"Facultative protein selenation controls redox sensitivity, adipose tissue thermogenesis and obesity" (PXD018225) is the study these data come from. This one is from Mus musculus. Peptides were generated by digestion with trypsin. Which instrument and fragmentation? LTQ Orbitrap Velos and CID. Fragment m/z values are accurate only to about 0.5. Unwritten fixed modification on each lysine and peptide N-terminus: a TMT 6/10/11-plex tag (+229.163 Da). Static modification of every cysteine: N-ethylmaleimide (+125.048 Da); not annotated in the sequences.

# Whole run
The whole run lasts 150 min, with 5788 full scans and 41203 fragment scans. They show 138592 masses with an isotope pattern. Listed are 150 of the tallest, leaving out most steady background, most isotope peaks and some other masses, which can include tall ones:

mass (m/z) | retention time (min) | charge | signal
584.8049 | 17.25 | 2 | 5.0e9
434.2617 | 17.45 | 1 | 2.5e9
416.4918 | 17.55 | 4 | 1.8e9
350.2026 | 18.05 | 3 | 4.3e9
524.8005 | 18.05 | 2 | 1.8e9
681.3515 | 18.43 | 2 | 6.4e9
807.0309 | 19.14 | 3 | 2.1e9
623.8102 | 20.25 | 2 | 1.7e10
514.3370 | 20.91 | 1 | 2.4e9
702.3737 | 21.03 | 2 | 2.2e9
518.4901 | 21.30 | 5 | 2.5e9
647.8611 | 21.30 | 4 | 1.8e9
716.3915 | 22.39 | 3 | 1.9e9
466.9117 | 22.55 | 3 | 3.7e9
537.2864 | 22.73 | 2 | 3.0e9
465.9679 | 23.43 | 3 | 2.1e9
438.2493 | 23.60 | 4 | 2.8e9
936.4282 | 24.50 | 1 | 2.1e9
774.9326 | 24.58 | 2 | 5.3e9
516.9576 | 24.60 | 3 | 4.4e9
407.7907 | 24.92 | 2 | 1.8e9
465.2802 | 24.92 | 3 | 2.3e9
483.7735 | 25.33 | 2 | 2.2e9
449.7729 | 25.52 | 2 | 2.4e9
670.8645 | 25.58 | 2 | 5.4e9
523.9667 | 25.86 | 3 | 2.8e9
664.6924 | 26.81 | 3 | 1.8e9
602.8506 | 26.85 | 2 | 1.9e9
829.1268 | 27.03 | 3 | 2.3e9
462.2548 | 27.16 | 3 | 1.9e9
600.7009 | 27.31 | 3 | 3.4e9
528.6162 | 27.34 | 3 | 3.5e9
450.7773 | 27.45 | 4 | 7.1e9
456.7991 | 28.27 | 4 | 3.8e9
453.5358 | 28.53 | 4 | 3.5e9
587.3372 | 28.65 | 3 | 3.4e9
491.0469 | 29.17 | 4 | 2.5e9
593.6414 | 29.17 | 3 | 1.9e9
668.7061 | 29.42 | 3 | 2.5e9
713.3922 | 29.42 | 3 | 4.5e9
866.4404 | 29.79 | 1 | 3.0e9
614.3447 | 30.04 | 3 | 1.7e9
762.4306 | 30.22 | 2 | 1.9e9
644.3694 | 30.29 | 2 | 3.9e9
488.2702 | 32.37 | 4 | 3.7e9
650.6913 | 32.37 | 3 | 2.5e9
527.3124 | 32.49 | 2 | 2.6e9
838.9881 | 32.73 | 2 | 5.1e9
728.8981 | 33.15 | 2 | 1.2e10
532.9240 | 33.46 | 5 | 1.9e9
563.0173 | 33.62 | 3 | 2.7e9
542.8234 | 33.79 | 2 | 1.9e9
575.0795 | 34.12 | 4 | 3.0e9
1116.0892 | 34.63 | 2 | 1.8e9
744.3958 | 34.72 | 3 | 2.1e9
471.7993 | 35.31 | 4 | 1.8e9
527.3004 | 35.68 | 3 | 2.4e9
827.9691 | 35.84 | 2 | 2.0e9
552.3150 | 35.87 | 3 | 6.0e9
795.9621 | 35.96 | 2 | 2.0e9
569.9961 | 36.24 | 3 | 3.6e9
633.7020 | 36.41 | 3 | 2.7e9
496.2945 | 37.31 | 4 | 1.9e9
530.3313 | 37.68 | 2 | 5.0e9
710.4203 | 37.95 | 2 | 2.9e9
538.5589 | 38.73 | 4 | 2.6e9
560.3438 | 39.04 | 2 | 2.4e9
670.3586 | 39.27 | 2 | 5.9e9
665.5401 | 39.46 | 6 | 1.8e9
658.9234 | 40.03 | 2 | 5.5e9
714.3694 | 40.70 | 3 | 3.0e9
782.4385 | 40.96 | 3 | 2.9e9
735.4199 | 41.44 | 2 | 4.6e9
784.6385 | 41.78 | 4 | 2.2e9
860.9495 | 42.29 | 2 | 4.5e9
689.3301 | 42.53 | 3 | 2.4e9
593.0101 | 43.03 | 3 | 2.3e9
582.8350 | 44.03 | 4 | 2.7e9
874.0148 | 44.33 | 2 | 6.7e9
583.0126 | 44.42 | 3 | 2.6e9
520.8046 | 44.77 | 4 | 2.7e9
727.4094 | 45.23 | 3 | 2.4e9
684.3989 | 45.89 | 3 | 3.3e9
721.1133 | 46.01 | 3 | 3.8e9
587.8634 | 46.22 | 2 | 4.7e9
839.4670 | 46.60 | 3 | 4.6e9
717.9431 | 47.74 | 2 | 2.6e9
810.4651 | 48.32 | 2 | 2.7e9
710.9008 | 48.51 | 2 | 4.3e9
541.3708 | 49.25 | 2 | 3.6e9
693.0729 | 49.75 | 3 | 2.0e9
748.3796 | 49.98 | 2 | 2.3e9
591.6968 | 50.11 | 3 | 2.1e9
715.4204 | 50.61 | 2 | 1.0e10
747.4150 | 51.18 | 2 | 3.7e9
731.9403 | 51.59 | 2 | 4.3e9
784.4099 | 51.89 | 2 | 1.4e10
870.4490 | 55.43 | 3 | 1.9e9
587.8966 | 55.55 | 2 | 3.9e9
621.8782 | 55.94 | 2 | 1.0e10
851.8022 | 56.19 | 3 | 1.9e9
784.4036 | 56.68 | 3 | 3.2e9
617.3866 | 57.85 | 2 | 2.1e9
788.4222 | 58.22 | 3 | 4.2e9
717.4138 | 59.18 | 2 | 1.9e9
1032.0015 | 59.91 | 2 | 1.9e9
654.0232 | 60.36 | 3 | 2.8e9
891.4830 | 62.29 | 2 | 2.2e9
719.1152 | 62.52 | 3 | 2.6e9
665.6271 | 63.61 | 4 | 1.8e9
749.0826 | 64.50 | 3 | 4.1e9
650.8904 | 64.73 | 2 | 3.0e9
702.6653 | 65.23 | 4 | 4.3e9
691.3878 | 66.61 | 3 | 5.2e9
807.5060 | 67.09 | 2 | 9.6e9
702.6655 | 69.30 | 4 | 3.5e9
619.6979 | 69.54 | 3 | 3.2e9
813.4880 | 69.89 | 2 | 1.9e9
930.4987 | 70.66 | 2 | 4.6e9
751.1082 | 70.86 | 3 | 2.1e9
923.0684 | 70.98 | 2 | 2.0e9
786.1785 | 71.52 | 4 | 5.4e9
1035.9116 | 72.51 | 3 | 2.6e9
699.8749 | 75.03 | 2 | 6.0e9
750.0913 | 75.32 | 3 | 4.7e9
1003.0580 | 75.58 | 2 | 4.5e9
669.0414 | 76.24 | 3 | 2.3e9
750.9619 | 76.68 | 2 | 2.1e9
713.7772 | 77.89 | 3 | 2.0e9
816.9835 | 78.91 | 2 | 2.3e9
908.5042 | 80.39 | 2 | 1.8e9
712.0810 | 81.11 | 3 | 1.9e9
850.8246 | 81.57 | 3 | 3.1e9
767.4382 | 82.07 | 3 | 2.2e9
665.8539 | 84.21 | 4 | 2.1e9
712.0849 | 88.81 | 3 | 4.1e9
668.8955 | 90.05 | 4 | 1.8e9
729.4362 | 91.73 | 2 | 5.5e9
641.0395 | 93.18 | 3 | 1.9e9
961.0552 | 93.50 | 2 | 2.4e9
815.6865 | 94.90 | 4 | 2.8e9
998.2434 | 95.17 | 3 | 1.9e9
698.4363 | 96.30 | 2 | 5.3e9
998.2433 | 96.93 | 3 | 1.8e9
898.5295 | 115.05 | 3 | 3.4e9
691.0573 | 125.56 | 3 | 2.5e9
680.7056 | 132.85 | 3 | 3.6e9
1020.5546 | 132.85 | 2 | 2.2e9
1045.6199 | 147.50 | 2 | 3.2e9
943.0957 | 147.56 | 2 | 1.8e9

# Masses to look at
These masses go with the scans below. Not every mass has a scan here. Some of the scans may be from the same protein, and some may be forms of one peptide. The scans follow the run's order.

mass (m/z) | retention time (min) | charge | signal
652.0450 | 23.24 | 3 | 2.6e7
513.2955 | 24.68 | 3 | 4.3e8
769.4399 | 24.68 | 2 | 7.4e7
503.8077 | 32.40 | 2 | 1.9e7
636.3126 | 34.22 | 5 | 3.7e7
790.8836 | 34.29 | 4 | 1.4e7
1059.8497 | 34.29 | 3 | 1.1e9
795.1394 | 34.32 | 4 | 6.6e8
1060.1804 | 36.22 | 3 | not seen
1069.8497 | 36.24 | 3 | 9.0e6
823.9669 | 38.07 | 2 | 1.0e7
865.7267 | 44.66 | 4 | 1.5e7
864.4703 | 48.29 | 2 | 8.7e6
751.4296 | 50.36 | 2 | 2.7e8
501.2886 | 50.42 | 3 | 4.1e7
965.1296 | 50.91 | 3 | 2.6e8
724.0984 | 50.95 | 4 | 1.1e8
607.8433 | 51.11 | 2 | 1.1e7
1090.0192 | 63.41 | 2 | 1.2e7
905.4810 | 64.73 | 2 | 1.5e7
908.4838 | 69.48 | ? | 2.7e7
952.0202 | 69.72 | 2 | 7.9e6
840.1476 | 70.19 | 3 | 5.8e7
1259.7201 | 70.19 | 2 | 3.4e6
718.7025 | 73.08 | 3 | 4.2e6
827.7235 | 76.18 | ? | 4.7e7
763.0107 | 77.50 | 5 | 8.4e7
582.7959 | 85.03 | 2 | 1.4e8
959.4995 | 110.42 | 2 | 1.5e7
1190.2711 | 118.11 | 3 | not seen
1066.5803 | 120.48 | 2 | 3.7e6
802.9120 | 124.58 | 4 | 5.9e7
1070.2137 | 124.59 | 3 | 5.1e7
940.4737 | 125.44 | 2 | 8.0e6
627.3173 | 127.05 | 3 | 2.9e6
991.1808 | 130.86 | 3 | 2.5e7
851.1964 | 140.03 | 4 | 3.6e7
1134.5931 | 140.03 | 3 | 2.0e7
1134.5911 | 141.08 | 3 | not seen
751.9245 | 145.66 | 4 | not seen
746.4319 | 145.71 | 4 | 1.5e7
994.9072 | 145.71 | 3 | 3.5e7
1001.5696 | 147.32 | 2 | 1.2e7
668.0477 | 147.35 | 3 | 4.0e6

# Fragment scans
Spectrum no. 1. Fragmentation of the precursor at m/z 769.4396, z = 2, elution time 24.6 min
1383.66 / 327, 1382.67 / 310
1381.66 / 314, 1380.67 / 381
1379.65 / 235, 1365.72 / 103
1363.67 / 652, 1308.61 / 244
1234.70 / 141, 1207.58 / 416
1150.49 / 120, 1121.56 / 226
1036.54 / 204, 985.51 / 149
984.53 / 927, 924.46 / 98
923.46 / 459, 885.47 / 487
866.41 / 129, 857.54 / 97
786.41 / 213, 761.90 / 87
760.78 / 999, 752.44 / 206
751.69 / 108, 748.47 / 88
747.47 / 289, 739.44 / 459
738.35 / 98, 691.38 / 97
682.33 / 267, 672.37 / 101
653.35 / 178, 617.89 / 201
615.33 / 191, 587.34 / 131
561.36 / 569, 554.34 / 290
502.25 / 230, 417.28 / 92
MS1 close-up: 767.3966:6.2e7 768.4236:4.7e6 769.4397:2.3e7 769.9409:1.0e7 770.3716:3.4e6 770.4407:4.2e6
What it could be:
#1 TGNLGNVVHIER 99%
Source protein: Ribosomal protein eL22-like 1 (Rpl22l1, Q9D7S7)
Fragment assignments: 417.28 is y3 | 502.25 is b3 | 554.34 is y4 | 561.36 is b9^2 | 587.34 is a4 | 615.33 is b4 | 617.89 is b10^2 | 653.35 is y5 | 672.37 is b5 | 682.33 is b11^2 | 752.44 is y6 | 760.78 is prec-18^2 | 786.41 is b6 | 866.41 is y7 | 885.47 is b7 | 923.46 is y8 | 924.46 is y8+i | 984.53 is b8 | 985.51 is b8+i | 1036.54 is y9 | 1121.56 is b9 | 1150.49 is y10 | 1207.58 is y11 | 1234.70 is b10 | 1363.67 is b11

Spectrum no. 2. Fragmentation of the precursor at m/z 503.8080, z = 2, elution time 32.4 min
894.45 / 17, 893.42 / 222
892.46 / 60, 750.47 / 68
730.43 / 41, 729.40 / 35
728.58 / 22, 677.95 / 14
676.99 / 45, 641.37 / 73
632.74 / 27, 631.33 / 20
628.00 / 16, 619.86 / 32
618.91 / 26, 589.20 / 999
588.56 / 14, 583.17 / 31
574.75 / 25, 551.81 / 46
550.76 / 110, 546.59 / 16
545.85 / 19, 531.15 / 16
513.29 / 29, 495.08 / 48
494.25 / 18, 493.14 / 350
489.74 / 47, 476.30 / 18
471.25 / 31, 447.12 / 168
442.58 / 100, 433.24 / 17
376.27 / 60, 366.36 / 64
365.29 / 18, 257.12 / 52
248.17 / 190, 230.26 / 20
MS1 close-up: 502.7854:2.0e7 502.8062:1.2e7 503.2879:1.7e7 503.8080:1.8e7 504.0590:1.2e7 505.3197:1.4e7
What it could be: unknown

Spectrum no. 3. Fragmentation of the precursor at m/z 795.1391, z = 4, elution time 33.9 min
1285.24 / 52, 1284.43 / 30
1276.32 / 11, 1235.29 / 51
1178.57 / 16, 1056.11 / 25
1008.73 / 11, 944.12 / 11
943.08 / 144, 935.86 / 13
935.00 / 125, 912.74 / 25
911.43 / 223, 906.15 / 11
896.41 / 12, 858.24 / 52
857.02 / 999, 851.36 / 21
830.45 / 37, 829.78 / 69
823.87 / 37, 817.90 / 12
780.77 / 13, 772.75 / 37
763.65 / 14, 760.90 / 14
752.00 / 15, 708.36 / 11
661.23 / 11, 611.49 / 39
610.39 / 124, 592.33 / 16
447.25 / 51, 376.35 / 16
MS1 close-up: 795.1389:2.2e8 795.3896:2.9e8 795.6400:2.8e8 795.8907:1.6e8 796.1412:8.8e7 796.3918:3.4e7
What it could be:
#1 QREPTMQWQEDPEPEDENVYAK 90%
Source protein: NADH dehydrogenase [ubiquinone] 1 beta subcomplex subunit 11, mitochondrial (Ndufb11, O09111)
Fragment assignments: 447.25 is y2 | 610.39 is y3 | 611.49 is y3+i | 772.75 is b10^2 | 829.78 is b11^2 | 857.02 is b19^3 | 943.08 is b13^2 | 1056.11 is b15^2 | 1235.29 is b18^2 | 1284.43 is b19^2

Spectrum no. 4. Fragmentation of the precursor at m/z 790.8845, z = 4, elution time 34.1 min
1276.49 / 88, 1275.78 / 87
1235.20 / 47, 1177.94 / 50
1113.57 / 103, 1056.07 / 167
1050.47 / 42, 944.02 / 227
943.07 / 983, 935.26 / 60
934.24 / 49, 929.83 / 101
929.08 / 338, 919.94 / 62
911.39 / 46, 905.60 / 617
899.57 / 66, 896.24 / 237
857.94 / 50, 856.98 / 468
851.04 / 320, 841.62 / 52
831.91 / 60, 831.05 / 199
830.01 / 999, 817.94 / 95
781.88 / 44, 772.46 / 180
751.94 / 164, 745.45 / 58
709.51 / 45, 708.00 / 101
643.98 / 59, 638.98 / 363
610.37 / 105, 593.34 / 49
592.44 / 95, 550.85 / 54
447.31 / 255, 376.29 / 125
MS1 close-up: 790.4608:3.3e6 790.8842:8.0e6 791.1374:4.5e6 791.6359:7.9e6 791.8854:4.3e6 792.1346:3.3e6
Relative to scan 3, the neutral mass is about 17.02 Da lighter. Recurring here: that scan's b10^2, b11^2, b13^2, b15^2, y2 and y3.
What it could be:
#1 QREPTMQWQEDPEPEDEN(-nh3)VYAK 75%
#2 something else 25%
Source protein: NADH dehydrogenase [ubiquinone] 1 beta subcomplex subunit 11, mitochondrial (Ndufb11, O09111), if the peptide is right
Fragment assignments: 376.29 is y1 | 447.31 is y2 | 550.85 is b7^2 | 592.44 is y3-18 | 610.37 is y3 | 638.98 is y9^2 | 643.98 is b8^2 | 708.00 is b9^2 | 709.51 is y4 | 751.94 is y11^2 | 772.46 is b10^2 | 830.01 is b11^2 | 841.62 is b5 | 943.07 is b13^2 | 1050.47 is y7 | 1056.07 is b15^2 | 1113.57 is b16^2 | 1177.94 is b17^2 | 1276.49 is y9 or b19^2

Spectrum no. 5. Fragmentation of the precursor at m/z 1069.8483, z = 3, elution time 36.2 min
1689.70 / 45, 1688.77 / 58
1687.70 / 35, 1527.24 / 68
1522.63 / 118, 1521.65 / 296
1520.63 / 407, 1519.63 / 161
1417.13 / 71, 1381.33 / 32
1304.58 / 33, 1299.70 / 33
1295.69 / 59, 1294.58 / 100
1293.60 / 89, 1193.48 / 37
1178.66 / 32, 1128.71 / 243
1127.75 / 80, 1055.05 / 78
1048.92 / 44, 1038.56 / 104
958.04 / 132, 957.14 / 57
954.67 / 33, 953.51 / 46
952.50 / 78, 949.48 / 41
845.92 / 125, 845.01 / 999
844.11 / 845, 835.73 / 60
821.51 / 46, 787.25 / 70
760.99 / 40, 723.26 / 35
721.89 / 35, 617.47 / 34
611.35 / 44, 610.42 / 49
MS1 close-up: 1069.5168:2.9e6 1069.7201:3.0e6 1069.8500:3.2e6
What it could be:
#1 QREPTM(ox)QWQE(me)DPEPEDENVYAK 20%
#2 QRE(me)PTM(ox)QWQEDPEPEDENVYAK 10%
#3 QR(me)EPTM(ox)QWQEDPEPEDENVYAK 5%
#4 something else 65%
The fragments leave the site open.
Source protein: NADH dehydrogenase [ubiquinone] 1 beta subcomplex subunit 11, mitochondrial (Ndufb11, O09111), if the peptide is right
Fragment assignments (first sequence): 610.42 is y3 | 845.01 is b11^2 | 952.50 is y6 | 958.04 is b13^2 | 1128.71 is b16^2 | 1178.66 is y8-18 | 1193.48 is b17^2 | 1293.60 is y9 | 1299.70 is b19^2 | 1381.33 is b20^2 | 1519.63 is y11 | 1688.77 is b11 | 1689.70 is b11+i

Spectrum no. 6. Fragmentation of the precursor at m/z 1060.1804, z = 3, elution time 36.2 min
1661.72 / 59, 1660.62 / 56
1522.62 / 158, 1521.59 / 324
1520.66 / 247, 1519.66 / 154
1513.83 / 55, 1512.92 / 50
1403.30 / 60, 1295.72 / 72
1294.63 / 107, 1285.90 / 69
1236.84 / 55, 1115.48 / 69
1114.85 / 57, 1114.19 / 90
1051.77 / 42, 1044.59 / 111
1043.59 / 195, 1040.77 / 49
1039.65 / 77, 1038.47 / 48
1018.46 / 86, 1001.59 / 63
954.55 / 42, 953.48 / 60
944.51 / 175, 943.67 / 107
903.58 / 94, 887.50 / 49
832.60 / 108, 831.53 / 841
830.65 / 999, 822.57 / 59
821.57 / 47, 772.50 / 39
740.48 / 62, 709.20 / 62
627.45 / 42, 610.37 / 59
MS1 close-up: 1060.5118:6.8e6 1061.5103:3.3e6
What it could be:
#1 QREPTMQWQEDPEPEDEN(deam)VYAK 25%
#2 QREPTMQ(deam)WQEDPEPEDENVYAK 20%
#3 QREPTMQWQ(deam)EDPEPEDENVYAK 15%
#4 Q(deam)REPTMQWQEDPEPEDENVYAK 5%
#5 something else 35%
The fragments leave the site open.
Source protein: NADH dehydrogenase [ubiquinone] 1 beta subcomplex subunit 11, mitochondrial (Ndufb11, O09111), if the peptide is right
Fragment assignments (first sequence): 610.37 is y3 | 740.48 is b4 | 772.50 is b10^2 | 944.51 is a6 | 953.48 is y6 | 1294.63 is y9 | 1295.72 is y9+i | 1520.66 is y11

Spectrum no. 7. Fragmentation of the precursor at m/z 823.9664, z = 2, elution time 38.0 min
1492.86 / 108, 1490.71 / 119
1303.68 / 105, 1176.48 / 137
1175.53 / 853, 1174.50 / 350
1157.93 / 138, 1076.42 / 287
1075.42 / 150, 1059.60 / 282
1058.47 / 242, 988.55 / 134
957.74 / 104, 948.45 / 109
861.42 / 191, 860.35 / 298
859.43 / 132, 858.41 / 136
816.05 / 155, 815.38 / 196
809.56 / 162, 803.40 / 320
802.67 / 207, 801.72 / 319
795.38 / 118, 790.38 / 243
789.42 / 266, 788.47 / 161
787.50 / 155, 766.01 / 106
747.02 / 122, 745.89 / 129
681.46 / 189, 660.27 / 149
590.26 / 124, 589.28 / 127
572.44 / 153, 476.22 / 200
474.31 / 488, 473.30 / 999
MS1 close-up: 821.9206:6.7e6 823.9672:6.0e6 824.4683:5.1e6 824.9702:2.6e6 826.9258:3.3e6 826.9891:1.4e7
What it could be:
#1 DMIAEASQVPK 99%
Source protein: Large ribosomal subunit protein mL62 (Mrpl58, Q8R035)
Fragment assignments: 473.30 is y2 | 476.22 is b2 | 572.44 is y3 | 589.28 is b3 | 660.27 is b4 | 787.50 is y5 | 789.42 is b5 | 858.41 is y6 | 860.35 is b6 | 861.42 is b6+i | 1058.47 is y8 or b8-17 | 1075.42 is b8 | 1174.50 is b9

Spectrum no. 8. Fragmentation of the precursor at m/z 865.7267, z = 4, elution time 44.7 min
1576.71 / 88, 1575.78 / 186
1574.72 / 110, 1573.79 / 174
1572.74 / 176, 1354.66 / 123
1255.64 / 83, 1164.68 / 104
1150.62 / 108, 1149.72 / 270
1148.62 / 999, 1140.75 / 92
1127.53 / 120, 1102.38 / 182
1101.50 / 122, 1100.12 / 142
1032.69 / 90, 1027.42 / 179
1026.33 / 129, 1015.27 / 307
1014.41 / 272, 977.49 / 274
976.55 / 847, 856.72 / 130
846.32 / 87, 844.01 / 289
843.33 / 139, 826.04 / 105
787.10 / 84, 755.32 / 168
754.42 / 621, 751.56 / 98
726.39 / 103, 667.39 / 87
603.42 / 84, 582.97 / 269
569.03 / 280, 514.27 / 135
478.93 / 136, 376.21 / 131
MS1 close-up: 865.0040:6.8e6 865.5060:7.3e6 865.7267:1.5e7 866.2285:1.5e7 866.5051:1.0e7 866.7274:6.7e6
What it could be:
#1 KLGAQAHPFVVDCSQREEIYSAAK 90%
Source protein: Estradiol 17-beta-dehydrogenase 11 (Hsd17b11, Q9EQ06)
Fragment assignments: 376.21 is y1 | 478.93 is b5^2 | 514.27 is b6^2 | 582.97 is b7^2 | 754.42 is b10^2 | 976.55 is y14^2 | 1026.33 is y15^2 | 1027.42 is b6 | 1100.12 is y16^2 | 1148.62 is y17^2 | 1164.68 is b7

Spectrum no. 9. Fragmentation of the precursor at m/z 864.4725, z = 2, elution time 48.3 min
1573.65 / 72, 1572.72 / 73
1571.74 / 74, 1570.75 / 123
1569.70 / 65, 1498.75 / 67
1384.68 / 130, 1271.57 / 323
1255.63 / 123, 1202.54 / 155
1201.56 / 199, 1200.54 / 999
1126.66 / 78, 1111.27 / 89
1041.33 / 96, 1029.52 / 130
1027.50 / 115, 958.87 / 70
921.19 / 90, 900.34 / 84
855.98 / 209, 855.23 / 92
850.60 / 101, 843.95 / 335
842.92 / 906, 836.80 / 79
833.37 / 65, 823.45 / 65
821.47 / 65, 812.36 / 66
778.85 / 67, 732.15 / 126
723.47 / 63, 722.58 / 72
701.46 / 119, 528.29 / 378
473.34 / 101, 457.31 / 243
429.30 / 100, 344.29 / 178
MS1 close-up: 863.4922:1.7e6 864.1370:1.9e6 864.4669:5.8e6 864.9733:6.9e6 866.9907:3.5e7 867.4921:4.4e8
What it could be:
#1 NLAPSWEVEQGLR 99%
Source protein: Coiled-coil domain-containing protein 107 (Ccdc107, Q9DCC3)
Fragment assignments: 344.29 is b1 | 429.30 is a2 | 457.31 is b2 | 473.34 is y4 | 528.29 is b3 | 701.46 is y6 | 812.36 is y7-18 | 855.23 is prec-18^2 | 1027.50 is b7 | 1126.66 is b8 | 1200.54 is y10 | 1201.56 is y10+i | 1255.63 is b9 | 1271.57 is y11 | 1384.68 is y12

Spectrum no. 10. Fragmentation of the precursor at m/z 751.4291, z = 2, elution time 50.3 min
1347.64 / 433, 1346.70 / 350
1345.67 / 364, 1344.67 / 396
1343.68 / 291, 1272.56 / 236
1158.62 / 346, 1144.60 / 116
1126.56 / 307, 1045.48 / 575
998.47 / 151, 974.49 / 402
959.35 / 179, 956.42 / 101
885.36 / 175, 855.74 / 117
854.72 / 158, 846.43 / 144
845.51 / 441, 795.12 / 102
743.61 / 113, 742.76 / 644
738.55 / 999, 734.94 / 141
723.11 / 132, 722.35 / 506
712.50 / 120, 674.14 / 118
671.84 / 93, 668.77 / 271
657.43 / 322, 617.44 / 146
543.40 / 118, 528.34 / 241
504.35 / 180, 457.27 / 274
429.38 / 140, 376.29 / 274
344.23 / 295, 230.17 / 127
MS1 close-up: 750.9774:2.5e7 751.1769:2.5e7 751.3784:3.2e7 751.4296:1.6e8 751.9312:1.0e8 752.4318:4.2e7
What it could be:
#1 NLAECLQK 99%
Source protein: Large ribosomal subunit protein mL62 (Mrpl58, Q8R035)
Fragment assignments: 344.23 is b1 | 376.29 is y1 | 429.38 is a2 | 457.27 is b2 | 504.35 is y2 | 528.34 is b3 | 617.44 is y3 | 657.43 is b4 | 742.76 is prec-18^2 | 845.51 is y4 | 846.43 is y4+i | 885.36 is b5 | 956.42 is y5-18 | 974.49 is y5 | 998.47 is b6 | 1045.48 is y6 | 1126.56 is b7 | 1158.62 is y7

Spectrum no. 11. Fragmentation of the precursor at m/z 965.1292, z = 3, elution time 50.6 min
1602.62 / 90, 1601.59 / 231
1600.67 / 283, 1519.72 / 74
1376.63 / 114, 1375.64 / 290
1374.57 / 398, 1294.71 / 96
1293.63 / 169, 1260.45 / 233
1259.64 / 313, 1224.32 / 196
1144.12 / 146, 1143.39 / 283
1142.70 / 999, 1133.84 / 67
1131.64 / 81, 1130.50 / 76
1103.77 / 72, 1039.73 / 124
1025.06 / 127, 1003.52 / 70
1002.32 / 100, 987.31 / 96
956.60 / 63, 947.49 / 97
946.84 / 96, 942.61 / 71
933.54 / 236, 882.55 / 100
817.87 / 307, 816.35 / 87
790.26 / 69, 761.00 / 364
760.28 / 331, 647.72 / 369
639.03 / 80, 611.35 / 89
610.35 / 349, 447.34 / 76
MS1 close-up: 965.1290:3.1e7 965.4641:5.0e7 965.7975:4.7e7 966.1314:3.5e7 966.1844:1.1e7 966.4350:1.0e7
Relative to scan 3, the neutral mass is about 284.16 Da lighter. Recurring here: that scan's y2 and y3. Moved by the same mass, divided by the ion's charge: that scan's b19^2 to 1142.70 (b17^2 here).
What it could be:
#1 EPTMQWQEDPEPEDENVYAK 90%
Source protein: NADH dehydrogenase [ubiquinone] 1 beta subcomplex subunit 11, mitochondrial (Ndufb11, O09111)
Fragment assignments: 447.34 is y2 | 610.35 is y3 | 611.35 is y3+i | 647.72 is y9^2 | 760.28 is y11^2 | 816.35 is b5 | 817.87 is y12^2 | 882.55 is y13^2 | 946.84 is y14^2 | 1002.32 is b6 | 1003.52 is b6+i | 1039.73 is y15^2 | 1103.77 is y16^2 | 1130.50 is b7 | 1142.70 is b17^2 | 1224.32 is b18^2 | 1259.64 is b19^2 or b8 | 1293.63 is y9 | 1294.71 is y9+i | 1374.57 is b9 | 1375.64 is b9+i | 1519.72 is y11 | 1600.67 is b11 | 1601.59 is b11+i

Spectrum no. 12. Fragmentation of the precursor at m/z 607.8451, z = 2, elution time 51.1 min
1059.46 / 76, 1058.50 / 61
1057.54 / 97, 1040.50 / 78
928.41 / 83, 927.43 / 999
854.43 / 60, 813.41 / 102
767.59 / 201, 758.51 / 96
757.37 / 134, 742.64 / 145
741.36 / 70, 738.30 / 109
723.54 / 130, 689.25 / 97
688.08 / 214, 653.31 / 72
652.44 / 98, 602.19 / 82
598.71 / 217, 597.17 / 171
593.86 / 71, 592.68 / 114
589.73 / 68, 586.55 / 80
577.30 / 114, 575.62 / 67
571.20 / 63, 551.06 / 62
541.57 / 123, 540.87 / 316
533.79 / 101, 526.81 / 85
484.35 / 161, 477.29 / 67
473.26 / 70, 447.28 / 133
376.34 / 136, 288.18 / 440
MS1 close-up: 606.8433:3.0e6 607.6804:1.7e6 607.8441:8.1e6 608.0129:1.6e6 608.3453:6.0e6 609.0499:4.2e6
What it could be:
#1 CLLENIR 90%
Source protein: Up-regulator of cell proliferation (Urgcp, Q5NCI0)
Fragment assignments: 288.18 is y2 | 571.20 is b2 | 598.71 is prec-18^2 | 757.37 is y6 | 813.41 is b4 | 927.43 is b5 | 928.41 is b5+i | 1040.50 is b6

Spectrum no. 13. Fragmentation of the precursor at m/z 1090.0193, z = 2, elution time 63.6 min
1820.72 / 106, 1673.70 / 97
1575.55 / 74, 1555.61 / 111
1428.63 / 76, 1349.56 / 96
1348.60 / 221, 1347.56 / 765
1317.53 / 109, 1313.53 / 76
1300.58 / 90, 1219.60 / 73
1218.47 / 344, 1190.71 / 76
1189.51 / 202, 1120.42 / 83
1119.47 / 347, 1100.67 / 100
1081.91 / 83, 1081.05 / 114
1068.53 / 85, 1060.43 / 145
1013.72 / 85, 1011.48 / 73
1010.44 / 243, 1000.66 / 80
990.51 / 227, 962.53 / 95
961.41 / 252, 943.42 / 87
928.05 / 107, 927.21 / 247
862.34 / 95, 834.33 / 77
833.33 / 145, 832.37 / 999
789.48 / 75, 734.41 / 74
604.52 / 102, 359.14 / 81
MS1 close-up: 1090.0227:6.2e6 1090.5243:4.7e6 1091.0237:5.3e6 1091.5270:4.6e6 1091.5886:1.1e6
What it could be:
#1 EFCQQEVEPMCK 99%
Source protein: Ubiquitin thioesterase OTUB1 (Otub1, Q7TQI3)
Fragment assignments: 359.14 is b1 | 734.41 is b3 | 832.37 is y4 | 833.33 is y4+i | 862.34 is b4 | 943.42 is y5-18 | 961.41 is y5 | 962.53 is y5+i | 990.51 is b5 | 1060.43 is y6 | 1081.05 is prec-18^2 | 1119.47 is b6 | 1120.42 is b6+i | 1189.51 is y7 | 1218.47 is b7 | 1219.60 is b7+i | 1300.58 is y8-17 | 1317.53 is y8 | 1347.56 is b8 | 1348.60 is b8+i | 1428.63 is y9-17 | 1575.55 is b10 | 1673.70 is y10 | 1820.72 is y11

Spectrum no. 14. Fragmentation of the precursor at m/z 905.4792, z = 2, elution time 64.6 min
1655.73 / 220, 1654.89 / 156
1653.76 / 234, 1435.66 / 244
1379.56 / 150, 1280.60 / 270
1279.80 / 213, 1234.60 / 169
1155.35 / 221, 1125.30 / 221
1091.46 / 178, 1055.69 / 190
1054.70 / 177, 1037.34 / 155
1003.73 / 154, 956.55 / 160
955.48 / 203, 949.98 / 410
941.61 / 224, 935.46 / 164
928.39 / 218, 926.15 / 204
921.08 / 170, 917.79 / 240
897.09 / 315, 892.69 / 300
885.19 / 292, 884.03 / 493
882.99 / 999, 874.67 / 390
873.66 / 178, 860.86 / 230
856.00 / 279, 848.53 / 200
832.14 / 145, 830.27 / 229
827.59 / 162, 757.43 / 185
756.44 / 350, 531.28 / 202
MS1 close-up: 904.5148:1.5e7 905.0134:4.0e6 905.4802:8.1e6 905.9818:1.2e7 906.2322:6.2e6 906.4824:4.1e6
What it could be: unidentified

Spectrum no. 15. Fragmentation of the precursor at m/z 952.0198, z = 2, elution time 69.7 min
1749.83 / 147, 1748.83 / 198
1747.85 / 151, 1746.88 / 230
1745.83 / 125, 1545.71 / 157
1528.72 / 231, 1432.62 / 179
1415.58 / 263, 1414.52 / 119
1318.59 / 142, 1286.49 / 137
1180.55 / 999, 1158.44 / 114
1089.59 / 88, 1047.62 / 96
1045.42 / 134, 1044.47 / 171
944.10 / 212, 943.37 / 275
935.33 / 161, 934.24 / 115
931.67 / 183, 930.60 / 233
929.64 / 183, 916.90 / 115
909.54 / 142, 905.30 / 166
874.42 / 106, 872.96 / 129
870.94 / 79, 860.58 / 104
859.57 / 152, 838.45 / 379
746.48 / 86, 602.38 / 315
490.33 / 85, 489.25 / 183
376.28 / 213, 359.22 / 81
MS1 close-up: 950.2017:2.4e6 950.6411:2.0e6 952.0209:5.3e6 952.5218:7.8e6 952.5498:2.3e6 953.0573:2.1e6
What it could be:
#1 ELNCTELQELK 90%
Source protein: TBC1 domain family member 24 (Tbc1d24, Q3UUG6)
Fragment assignments: 359.22 is b1 | 376.28 is y1 | 489.25 is y2 | 746.48 is y4 | 859.57 is y5 | 860.58 is y5+i | 1044.47 is b6 | 1045.42 is b6+i | 1089.59 is y7 | 1414.52 is b9

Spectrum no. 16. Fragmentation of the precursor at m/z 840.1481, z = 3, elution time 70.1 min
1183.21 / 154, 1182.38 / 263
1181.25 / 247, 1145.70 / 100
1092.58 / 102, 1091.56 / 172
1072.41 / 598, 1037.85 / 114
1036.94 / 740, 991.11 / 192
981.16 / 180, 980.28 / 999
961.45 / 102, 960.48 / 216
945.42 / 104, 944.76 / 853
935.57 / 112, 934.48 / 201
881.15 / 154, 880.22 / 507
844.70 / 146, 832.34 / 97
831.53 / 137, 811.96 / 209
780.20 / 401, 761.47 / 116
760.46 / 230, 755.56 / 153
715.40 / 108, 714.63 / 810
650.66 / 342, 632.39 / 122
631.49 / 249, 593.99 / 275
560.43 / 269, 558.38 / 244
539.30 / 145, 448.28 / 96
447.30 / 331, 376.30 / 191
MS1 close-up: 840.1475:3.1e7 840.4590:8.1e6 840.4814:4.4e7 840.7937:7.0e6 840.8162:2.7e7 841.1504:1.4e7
What it could be:
#1 DVNKAEALQMEAEALAK 99%
Source protein: Phosphatidylinositol 4-phosphate 3-kinase C2 domain-containing subunit alpha (Pik3c2a, Q61194)
Fragment assignments: 376.30 is y1 | 447.30 is y2 | 448.28 is y2+i | 558.38 is b3 or b6^2 | 560.43 is y3 | 593.99 is b7^2 | 631.49 is y4 | 632.39 is y4+i | 650.66 is b8^2 | 714.63 is b9^2 | 760.46 is y5 | 761.47 is y5+i | 780.20 is b10^2 | 831.53 is y6 | 844.70 is b11^2 | 880.22 is b12^2 | 944.76 is b13^2 | 960.48 is y7 | 961.45 is y7+i | 980.28 is b14^2 | 1036.94 is b15^2 | 1072.41 is b16^2 | 1091.56 is y8 | 1092.58 is y8+i

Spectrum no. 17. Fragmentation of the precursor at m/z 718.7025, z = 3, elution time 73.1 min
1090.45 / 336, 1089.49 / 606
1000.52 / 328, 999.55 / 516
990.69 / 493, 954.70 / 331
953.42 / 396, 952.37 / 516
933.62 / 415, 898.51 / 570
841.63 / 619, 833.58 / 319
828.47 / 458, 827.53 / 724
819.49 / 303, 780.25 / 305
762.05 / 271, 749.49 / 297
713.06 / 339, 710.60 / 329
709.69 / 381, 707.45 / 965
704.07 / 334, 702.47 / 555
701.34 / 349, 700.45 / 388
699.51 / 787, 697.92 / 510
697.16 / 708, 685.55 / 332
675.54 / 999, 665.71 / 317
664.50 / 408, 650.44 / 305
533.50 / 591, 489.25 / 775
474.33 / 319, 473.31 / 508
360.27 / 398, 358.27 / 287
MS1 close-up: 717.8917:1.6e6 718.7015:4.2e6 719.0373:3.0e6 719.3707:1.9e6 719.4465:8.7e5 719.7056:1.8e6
What it could be:
#1 QMPLQFDLCNHIANR 99%
Source protein: C3H1-type domain-containing protein (Zc3h7a, Q3UBH9)
Fragment assignments: 358.27 is b1 | 360.27 is y3 | 473.31 is y4 | 489.25 is b2 | 533.50 is y8^2 | 664.50 is y10^2 | 699.51 is b4 | 700.45 is b4+i | 713.06 is prec-18^3 | 827.53 is b5 | 828.47 is b5+i | 833.58 is y13^2 | 841.63 is b11^2 | 933.62 is b13^2 | 952.37 is y7 | 953.42 is y7+i | 990.69 is b14^2 | 1089.49 is b7 | 1090.45 is b7+i

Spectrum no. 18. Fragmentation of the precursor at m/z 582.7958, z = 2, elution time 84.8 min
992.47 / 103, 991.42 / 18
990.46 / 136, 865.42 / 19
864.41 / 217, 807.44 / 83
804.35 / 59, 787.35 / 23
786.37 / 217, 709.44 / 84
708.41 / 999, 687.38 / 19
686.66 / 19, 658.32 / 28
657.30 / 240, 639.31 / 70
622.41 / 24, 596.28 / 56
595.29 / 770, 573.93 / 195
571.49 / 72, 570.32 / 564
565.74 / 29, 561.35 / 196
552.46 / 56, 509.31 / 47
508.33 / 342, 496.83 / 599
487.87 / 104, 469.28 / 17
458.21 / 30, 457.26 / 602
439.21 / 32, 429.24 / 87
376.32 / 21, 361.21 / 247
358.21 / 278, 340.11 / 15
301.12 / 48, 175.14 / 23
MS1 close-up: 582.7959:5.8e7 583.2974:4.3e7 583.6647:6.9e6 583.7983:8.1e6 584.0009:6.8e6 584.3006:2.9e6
What it could be: no confident match

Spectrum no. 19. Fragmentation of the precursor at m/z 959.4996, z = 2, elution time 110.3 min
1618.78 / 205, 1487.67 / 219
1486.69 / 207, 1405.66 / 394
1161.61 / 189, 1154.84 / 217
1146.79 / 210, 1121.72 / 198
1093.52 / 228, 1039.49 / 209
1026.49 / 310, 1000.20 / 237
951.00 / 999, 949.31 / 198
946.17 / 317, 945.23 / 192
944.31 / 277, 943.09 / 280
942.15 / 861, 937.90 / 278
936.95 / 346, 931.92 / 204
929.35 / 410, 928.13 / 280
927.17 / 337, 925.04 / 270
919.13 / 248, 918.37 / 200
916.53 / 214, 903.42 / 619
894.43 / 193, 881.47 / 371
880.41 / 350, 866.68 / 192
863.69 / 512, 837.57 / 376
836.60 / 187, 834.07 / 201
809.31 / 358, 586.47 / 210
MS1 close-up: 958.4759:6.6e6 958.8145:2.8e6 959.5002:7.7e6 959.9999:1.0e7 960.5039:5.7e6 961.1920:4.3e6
What it could be: not identified

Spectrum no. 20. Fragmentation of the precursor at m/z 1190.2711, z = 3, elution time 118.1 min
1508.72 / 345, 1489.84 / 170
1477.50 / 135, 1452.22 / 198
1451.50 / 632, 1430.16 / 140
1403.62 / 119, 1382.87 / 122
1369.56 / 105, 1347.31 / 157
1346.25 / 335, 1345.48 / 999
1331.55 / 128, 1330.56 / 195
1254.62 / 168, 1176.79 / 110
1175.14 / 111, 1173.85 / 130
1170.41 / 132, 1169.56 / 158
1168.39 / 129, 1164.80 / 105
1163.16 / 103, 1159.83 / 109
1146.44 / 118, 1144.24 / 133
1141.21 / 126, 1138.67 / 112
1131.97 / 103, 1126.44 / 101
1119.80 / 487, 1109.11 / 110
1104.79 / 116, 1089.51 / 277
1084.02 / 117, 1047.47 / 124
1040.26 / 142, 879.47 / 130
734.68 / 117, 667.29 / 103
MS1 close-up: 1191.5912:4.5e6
What it could be: unassigned

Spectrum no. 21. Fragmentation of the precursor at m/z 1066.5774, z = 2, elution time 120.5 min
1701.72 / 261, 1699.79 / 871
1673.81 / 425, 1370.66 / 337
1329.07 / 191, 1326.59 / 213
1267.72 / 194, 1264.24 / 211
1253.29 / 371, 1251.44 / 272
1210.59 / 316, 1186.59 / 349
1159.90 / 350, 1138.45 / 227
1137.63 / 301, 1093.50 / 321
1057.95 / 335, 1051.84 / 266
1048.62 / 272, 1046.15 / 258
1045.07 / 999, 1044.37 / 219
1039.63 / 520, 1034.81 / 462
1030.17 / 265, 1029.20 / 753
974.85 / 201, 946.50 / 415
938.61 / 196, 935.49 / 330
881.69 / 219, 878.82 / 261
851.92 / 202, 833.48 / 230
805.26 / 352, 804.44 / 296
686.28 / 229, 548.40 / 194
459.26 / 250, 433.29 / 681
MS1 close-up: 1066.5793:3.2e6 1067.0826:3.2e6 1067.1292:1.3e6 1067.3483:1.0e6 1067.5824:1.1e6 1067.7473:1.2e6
What it could be:
#1 GGDINFLFTGFSVN(deam)GK 99%
Source protein: BOS complex subunit NOMO1 (Nomo1, Q6GQT9)
Fragment assignments: 433.29 is y2 | 459.26 is b3 | 548.40 is y3 | 686.28 is b5 | 833.48 is b6 | 938.61 is y7 | 946.50 is b7 | 1039.63 is y8 | 1057.95 is prec-18^2 | 1093.50 is b8 | 1186.59 is y9 | 1673.81 is y13 | 1699.79 is b14

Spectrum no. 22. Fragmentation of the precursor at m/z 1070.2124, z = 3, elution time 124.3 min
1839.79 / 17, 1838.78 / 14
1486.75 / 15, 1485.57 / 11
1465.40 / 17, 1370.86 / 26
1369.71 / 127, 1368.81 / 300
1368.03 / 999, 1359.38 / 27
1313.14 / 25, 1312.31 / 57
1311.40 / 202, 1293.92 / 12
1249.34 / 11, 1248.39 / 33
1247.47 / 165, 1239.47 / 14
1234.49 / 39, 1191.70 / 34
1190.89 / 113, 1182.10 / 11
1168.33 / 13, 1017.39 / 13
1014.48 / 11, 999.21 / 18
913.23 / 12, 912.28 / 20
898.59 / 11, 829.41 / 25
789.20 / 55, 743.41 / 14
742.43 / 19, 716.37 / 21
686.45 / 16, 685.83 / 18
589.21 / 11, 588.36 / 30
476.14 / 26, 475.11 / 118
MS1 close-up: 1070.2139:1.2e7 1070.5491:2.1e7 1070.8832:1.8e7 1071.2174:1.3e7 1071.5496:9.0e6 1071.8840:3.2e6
What it could be:
#1 EVNGLPIMESNYFDPSKIQLPEDD 90%
Source protein: NADH dehydrogenase [ubiquinone] 1 beta subcomplex subunit 11, mitochondrial (Ndufb11, O09111)
Fragment assignments: 475.11 is y4 | 476.14 is y4+i | 588.36 is y5 | 589.21 is y5+i | 716.37 is y6 | 742.43 is b5 | 789.20 is b12^2 | 829.41 is y7 | 1190.89 is b17^2 | 1234.49 is y19^2 | 1247.47 is b18^2 | 1311.40 is b19^2 | 1368.03 is b20^2

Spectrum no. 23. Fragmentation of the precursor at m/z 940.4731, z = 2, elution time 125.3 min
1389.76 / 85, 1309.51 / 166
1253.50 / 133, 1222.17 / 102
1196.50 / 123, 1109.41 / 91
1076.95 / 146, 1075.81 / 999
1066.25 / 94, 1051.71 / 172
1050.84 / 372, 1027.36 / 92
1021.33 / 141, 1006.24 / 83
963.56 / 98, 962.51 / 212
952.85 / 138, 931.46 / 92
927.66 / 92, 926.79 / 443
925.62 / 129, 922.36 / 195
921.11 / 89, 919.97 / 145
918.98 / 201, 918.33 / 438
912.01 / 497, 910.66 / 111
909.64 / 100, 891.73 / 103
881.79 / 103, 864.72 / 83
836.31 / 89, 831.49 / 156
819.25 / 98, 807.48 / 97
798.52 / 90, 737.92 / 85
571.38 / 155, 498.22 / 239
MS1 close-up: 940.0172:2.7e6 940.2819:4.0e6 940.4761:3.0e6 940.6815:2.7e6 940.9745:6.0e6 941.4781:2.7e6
What it could be:
#1 DLLLYDCMPWTR 90%
Source protein: Beta-2-syntrophin (Sntb2, Q61235)
Fragment assignments: 571.38 is b3 | 918.33 is y6 | 931.46 is prec-18^2 | 962.51 is b6 | 963.56 is b6+i | 1196.50 is y8 | 1309.51 is y9

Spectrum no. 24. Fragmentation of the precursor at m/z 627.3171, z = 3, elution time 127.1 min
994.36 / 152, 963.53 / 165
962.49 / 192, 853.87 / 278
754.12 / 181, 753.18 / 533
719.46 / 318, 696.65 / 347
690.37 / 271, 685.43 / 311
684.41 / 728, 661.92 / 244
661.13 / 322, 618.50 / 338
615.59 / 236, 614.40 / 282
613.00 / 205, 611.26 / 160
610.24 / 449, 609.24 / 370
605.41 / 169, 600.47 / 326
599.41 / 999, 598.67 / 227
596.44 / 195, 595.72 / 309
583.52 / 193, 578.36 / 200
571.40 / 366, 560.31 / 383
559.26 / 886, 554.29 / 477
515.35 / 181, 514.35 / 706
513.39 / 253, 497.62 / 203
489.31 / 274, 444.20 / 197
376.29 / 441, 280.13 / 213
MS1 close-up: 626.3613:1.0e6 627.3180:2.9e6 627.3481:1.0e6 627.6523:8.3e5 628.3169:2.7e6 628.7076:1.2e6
What it could be:
#1 DLLLYDCMPWTR 90%
Source protein: Beta-2-syntrophin (Sntb2, Q61235)
Fragment assignments: 280.13 is y4^2 | 444.20 is y3-18 | 559.26 is y4 | 560.31 is y4+i | 571.40 is b3 | 595.72 is b7^2 | 598.67 is y8^2 | 661.13 is b8^2 | 684.41 is b4 | 685.43 is b4+i | 690.37 is y5 | 853.87 is b11^2 | 962.49 is b6

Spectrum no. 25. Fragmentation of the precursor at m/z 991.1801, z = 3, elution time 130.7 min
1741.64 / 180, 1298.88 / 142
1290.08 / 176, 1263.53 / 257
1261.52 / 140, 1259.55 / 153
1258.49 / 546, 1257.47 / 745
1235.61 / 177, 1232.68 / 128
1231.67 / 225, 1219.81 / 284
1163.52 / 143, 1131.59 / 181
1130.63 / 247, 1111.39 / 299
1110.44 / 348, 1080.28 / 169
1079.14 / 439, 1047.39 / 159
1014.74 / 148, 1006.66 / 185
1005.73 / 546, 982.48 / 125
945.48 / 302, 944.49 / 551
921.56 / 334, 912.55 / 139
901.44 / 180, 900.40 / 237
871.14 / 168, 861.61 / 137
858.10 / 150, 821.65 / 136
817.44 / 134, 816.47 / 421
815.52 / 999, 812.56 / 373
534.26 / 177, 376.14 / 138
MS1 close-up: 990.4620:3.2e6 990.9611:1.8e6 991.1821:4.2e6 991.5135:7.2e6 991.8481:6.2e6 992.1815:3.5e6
What it could be:
#1 EFFQDDVFPDTAVTWEPALSAK 90%
Source protein: Coronin-7 (Coro7, Q9D2V7)
Fragment assignments: 376.14 is y1 | 534.26 is y3 | 812.56 is b12-18^2 | 815.52 is y6 | 816.47 is y6+i | 821.65 is b12^2 | 858.10 is y14^2 | 871.14 is b13^2 | 912.55 is b14-18^2 | 921.56 is b14^2 | 944.49 is y7 | 945.48 is y7+i | 1005.73 is b15-18^2 | 1014.74 is b15^2 | 1079.14 is b16^2 | 1110.44 is b7 | 1111.39 is b7+i | 1130.63 is y8 | 1131.59 is y8+i | 1163.52 is b18^2 | 1219.81 is b19^2 | 1231.67 is y9 | 1232.68 is y9+i | 1257.47 is b8 | 1258.49 is b8+i | 1263.53 is b20^2 | 1290.08 is b21-18^2 or b21-17^2 | 1298.88 is b21^2 or y21-17^2

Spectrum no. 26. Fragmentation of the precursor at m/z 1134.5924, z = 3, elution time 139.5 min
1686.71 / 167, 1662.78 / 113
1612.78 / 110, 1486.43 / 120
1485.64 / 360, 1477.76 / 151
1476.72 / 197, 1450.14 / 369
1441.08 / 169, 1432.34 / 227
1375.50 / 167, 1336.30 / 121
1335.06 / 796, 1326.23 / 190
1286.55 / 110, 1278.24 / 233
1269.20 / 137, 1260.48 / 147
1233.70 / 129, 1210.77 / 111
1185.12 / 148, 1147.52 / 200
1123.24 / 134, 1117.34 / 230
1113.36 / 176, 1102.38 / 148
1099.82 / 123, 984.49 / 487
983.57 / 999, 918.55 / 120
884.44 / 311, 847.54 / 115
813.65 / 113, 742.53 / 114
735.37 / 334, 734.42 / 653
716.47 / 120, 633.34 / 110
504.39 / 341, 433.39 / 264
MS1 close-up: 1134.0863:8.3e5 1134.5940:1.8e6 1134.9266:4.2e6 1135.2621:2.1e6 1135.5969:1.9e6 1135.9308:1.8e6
What it could be:
#1 ALQSLAAVFSSSGYQGETDLNDAITEAGK 99%
Source protein: Sorting nexin-9 (Snx9, Q91VH2)
Fragment assignments: 433.39 is y2 | 504.39 is y3 | 633.34 is y4 | 734.42 is y5 | 735.37 is y5+i | 742.53 is b5 | 813.65 is b6 | 847.54 is y6 | 884.44 is b7 | 918.55 is y7 | 983.57 is b8 | 984.49 is b8+i | 1147.52 is y9 | 1185.12 is b21^2 | 1233.70 is b22-18^2 | 1260.48 is y10 | 1269.20 is b23-18^2 | 1278.24 is b23^2 | 1335.06 is b24^2 | 1375.50 is y11 | 1450.14 is b26^2 | 1476.72 is y12 | 1477.76 is y12+i | 1485.64 is b27^2 | 1662.78 is y14

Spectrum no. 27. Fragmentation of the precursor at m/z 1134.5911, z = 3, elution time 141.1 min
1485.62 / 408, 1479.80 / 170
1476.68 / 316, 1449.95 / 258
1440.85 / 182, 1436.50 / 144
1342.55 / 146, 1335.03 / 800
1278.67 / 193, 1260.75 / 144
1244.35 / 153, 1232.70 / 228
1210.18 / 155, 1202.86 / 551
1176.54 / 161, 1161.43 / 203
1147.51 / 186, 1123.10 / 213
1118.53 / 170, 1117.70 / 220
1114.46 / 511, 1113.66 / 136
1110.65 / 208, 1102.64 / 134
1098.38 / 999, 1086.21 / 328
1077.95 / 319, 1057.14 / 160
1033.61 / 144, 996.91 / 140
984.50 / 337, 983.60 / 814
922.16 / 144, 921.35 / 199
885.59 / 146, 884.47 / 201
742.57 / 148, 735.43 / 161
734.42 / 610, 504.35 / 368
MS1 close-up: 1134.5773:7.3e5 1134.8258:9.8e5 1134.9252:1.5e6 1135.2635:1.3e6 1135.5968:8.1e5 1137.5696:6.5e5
The same precursor as scan 26, but 2 min later. Shared peaks include scan 26's b24^2, b26^2, b27^2, y3, y5, y9, y10 and y12.
What it could be:
#1 ALQSLAAVFSSSGYQGETDLNDAITEAGK 90%
Source protein: Sorting nexin-9 (Snx9, Q91VH2)
Fragment assignments: 504.35 is y3 | 734.42 is y5 | 735.43 is y5+i | 742.57 is b5 | 884.47 is b7 | 885.59 is b7+i | 983.60 is b8 | 984.50 is b8+i | 996.91 is y17-18^2 | 1033.61 is y8 | 1102.64 is a9 | 1113.66 is b9-17 | 1147.51 is y9 | 1176.54 is b21-18^2 or b21-17^2 | 1210.18 is y21^2 | 1260.75 is y10 | 1335.03 is b24^2 | 1440.85 is b26-18^2 | 1449.95 is b26^2 | 1476.68 is y12 | 1485.62 is b27^2

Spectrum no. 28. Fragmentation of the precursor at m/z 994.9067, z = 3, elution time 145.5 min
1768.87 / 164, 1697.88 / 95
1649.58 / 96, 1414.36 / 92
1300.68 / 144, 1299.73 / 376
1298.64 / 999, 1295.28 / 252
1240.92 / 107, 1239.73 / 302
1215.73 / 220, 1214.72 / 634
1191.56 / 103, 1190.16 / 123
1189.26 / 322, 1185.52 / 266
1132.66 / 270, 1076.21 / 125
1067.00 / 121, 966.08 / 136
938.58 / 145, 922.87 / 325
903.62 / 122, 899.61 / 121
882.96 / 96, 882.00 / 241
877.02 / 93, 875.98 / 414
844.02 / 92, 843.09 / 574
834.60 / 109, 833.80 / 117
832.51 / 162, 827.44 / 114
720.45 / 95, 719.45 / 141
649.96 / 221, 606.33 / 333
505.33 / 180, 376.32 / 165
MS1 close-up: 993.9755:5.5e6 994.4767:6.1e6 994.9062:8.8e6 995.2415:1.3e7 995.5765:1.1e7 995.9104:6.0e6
What it could be:
#1 QIGWLTEQLPSGGTAPTLALLTEK 90%
Source protein: Alpha-1-syntrophin (Snta1, Q61234)
Fragment assignments: 376.32 is y1 | 505.33 is y2 | 606.33 is y3 | 649.96 is b9^2 | 719.45 is y4 | 827.44 is b5 | 832.51 is y5 | 843.09 is y15^2 | 875.98 is b15-18^2 | 899.61 is y16^2 | 903.62 is y6 | 1067.00 is b19-18^2 | 1076.21 is b19^2 | 1132.66 is b20^2 | 1185.52 is b8 | 1189.26 is b21^2 | 1214.72 is y9 | 1215.73 is y9+i | 1239.73 is b22^2 | 1295.28 is b23-18^2 | 1298.64 is b9 | 1299.73 is b9+i | 1697.88 is b14 | 1768.87 is b15

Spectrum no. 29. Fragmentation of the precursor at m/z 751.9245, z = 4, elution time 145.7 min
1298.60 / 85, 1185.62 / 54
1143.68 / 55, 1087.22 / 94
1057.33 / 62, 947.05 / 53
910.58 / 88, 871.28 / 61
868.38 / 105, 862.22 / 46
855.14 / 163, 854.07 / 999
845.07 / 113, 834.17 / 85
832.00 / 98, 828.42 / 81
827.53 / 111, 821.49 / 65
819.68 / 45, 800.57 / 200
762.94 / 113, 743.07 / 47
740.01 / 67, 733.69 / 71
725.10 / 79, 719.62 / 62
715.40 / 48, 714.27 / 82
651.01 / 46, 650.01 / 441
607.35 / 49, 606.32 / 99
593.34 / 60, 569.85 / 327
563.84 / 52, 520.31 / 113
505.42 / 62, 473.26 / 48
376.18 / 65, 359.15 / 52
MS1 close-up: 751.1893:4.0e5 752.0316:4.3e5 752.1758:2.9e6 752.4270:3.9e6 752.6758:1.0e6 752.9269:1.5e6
What it could be: not identified

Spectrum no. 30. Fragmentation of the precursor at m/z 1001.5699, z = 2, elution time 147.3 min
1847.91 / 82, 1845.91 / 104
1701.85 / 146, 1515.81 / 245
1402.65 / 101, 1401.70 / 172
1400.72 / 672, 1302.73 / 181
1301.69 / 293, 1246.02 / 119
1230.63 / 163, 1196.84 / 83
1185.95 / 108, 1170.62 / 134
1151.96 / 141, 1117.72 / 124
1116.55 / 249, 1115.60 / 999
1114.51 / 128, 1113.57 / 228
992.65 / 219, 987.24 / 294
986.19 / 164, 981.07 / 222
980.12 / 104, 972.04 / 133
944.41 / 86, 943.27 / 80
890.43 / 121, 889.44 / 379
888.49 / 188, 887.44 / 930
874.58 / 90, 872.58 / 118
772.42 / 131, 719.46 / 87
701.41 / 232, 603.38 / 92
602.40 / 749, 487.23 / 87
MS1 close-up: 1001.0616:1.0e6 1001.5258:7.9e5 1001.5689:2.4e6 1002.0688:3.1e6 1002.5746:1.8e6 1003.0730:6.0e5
What it could be:
#1 ASVDVADLIGLNLVMSR 99%
Source protein: BOS complex subunit TMEM147 (Tmem147, Q9CQG6)
Fragment assignments: 487.23 is b3 | 602.40 is b4 | 603.38 is b4+i | 701.41 is b5 | 719.46 is y6 | 772.42 is b6 | 887.44 is b7 | 888.49 is b7+i | 889.44 is y8 | 890.43 is y8+i | 992.65 is prec-18^2 | 1113.57 is b9 | 1114.51 is b9+i | 1115.60 is y10 | 1116.55 is y10+i | 1170.62 is b10 | 1230.63 is y11 | 1301.69 is y12 | 1302.73 is y12+i | 1400.72 is y13 | 1401.70 is y13+i | 1515.81 is y14 | 1701.85 is y16

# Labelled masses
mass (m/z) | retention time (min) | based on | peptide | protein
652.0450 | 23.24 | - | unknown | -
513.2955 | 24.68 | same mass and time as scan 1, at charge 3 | TGNLGNVVHIER | Rpl22l1
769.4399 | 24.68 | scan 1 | TGNLGNVVHIER | Rpl22l1
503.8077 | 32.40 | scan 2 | unknown | -
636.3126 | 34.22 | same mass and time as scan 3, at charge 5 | QREPTMQWQEDPEPEDENVYAK | Ndufb11
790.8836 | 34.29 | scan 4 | QREPTMQWQEDPEPEDEN(-nh3)VYAK (uncertain) | Ndufb11, if the peptide is right
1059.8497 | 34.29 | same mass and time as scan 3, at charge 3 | QREPTMQWQEDPEPEDENVYAK | Ndufb11
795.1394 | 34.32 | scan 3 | QREPTMQWQEDPEPEDENVYAK | Ndufb11
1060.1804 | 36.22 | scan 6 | QREPTMQWQEDPEPEDEN(deam)VYAK (only a guess) | Ndufb11, if the peptide is right
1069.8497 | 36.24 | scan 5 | QREPTM(ox)QWQE(me)DPEPEDENVYAK (only a guess) | Ndufb11, if the peptide is right
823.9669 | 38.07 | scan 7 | DMIAEASQVPK | Mrpl58
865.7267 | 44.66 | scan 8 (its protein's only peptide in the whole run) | KLGAQAHPFVVDCSQREEIYSAAK | Hsd17b11 (rests on one peptide)
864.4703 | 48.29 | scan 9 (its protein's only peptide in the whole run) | NLAPSWEVEQGLR | Ccdc107 (rests on one peptide)
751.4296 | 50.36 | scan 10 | NLAECLQK | Mrpl58
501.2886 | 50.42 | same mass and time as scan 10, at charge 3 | NLAECLQK | Mrpl58
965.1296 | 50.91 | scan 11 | EPTMQWQEDPEPEDENVYAK | Ndufb11
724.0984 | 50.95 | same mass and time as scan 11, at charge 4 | EPTMQWQEDPEPEDENVYAK | Ndufb11
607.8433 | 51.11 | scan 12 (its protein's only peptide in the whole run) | CLLENIR | Urgcp (rests on one peptide)
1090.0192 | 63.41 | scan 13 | EFCQQEVEPMCK | Otub1
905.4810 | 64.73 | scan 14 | unknown | -
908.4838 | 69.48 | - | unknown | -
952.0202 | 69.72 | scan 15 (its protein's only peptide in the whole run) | ELNCTELQELK | Tbc1d24 (rests on one peptide)
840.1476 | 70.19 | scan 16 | DVNKAEALQMEAEALAK | Pik3c2a
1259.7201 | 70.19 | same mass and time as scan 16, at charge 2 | DVNKAEALQMEAEALAK | Pik3c2a
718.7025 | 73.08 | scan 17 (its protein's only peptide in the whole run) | QMPLQFDLCNHIANR | Zc3h7a (rests on one peptide)
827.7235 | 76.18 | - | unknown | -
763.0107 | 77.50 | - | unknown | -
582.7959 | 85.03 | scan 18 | unknown | -
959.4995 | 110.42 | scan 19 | unknown | -
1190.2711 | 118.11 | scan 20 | unknown | -
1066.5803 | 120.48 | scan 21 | GGDINFLFTGFSVN(deam)GK | Nomo1
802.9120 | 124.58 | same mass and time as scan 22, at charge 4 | EVNGLPIMESNYFDPSKIQLPEDD | Ndufb11
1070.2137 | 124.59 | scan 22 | EVNGLPIMESNYFDPSKIQLPEDD | Ndufb11
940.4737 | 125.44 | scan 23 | DLLLYDCMPWTR | Sntb2
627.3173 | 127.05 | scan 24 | DLLLYDCMPWTR | Sntb2
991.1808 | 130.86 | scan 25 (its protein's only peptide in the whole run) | EFFQDDVFPDTAVTWEPALSAK | Coro7 (rests on one peptide)
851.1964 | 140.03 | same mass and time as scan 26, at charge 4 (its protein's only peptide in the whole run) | ALQSLAAVFSSSGYQGETDLNDAITEAGK | Snx9 (rests on one peptide)
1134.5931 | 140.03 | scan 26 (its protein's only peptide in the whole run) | ALQSLAAVFSSSGYQGETDLNDAITEAGK | Snx9 (rests on one peptide)
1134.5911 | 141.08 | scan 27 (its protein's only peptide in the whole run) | ALQSLAAVFSSSGYQGETDLNDAITEAGK | Snx9 (rests on one peptide)
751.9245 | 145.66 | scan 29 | unknown | -
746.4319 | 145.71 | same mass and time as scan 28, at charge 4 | QIGWLTEQLPSGGTAPTLALLTEK | Snta1
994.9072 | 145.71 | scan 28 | QIGWLTEQLPSGGTAPTLALLTEK | Snta1
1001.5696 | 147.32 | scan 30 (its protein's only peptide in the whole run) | ASVDVADLIGLNLVMSR | Tmem147 (rests on one peptide)
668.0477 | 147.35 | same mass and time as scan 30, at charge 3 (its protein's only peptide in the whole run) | ASVDVADLIGLNLVMSR | Tmem147 (rests on one peptide)

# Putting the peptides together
- Scans 3, 11 and 22: 3 peptides of NADH dehydrogenase [ubiquinone] 1 beta subcomplex subunit 11, mitochondrial (Ndufb11, O09111). These scans cover residues 46-67 and 128-151 of its 151 residues. Scans 4, 5 and 6 may belong here too.
- Scans 7 and 10: 2 peptides of Large ribosomal subunit protein mL62 (Mrpl58, Q8R035). These scans cover residues 146-153 and 156-166 of its 206 residues.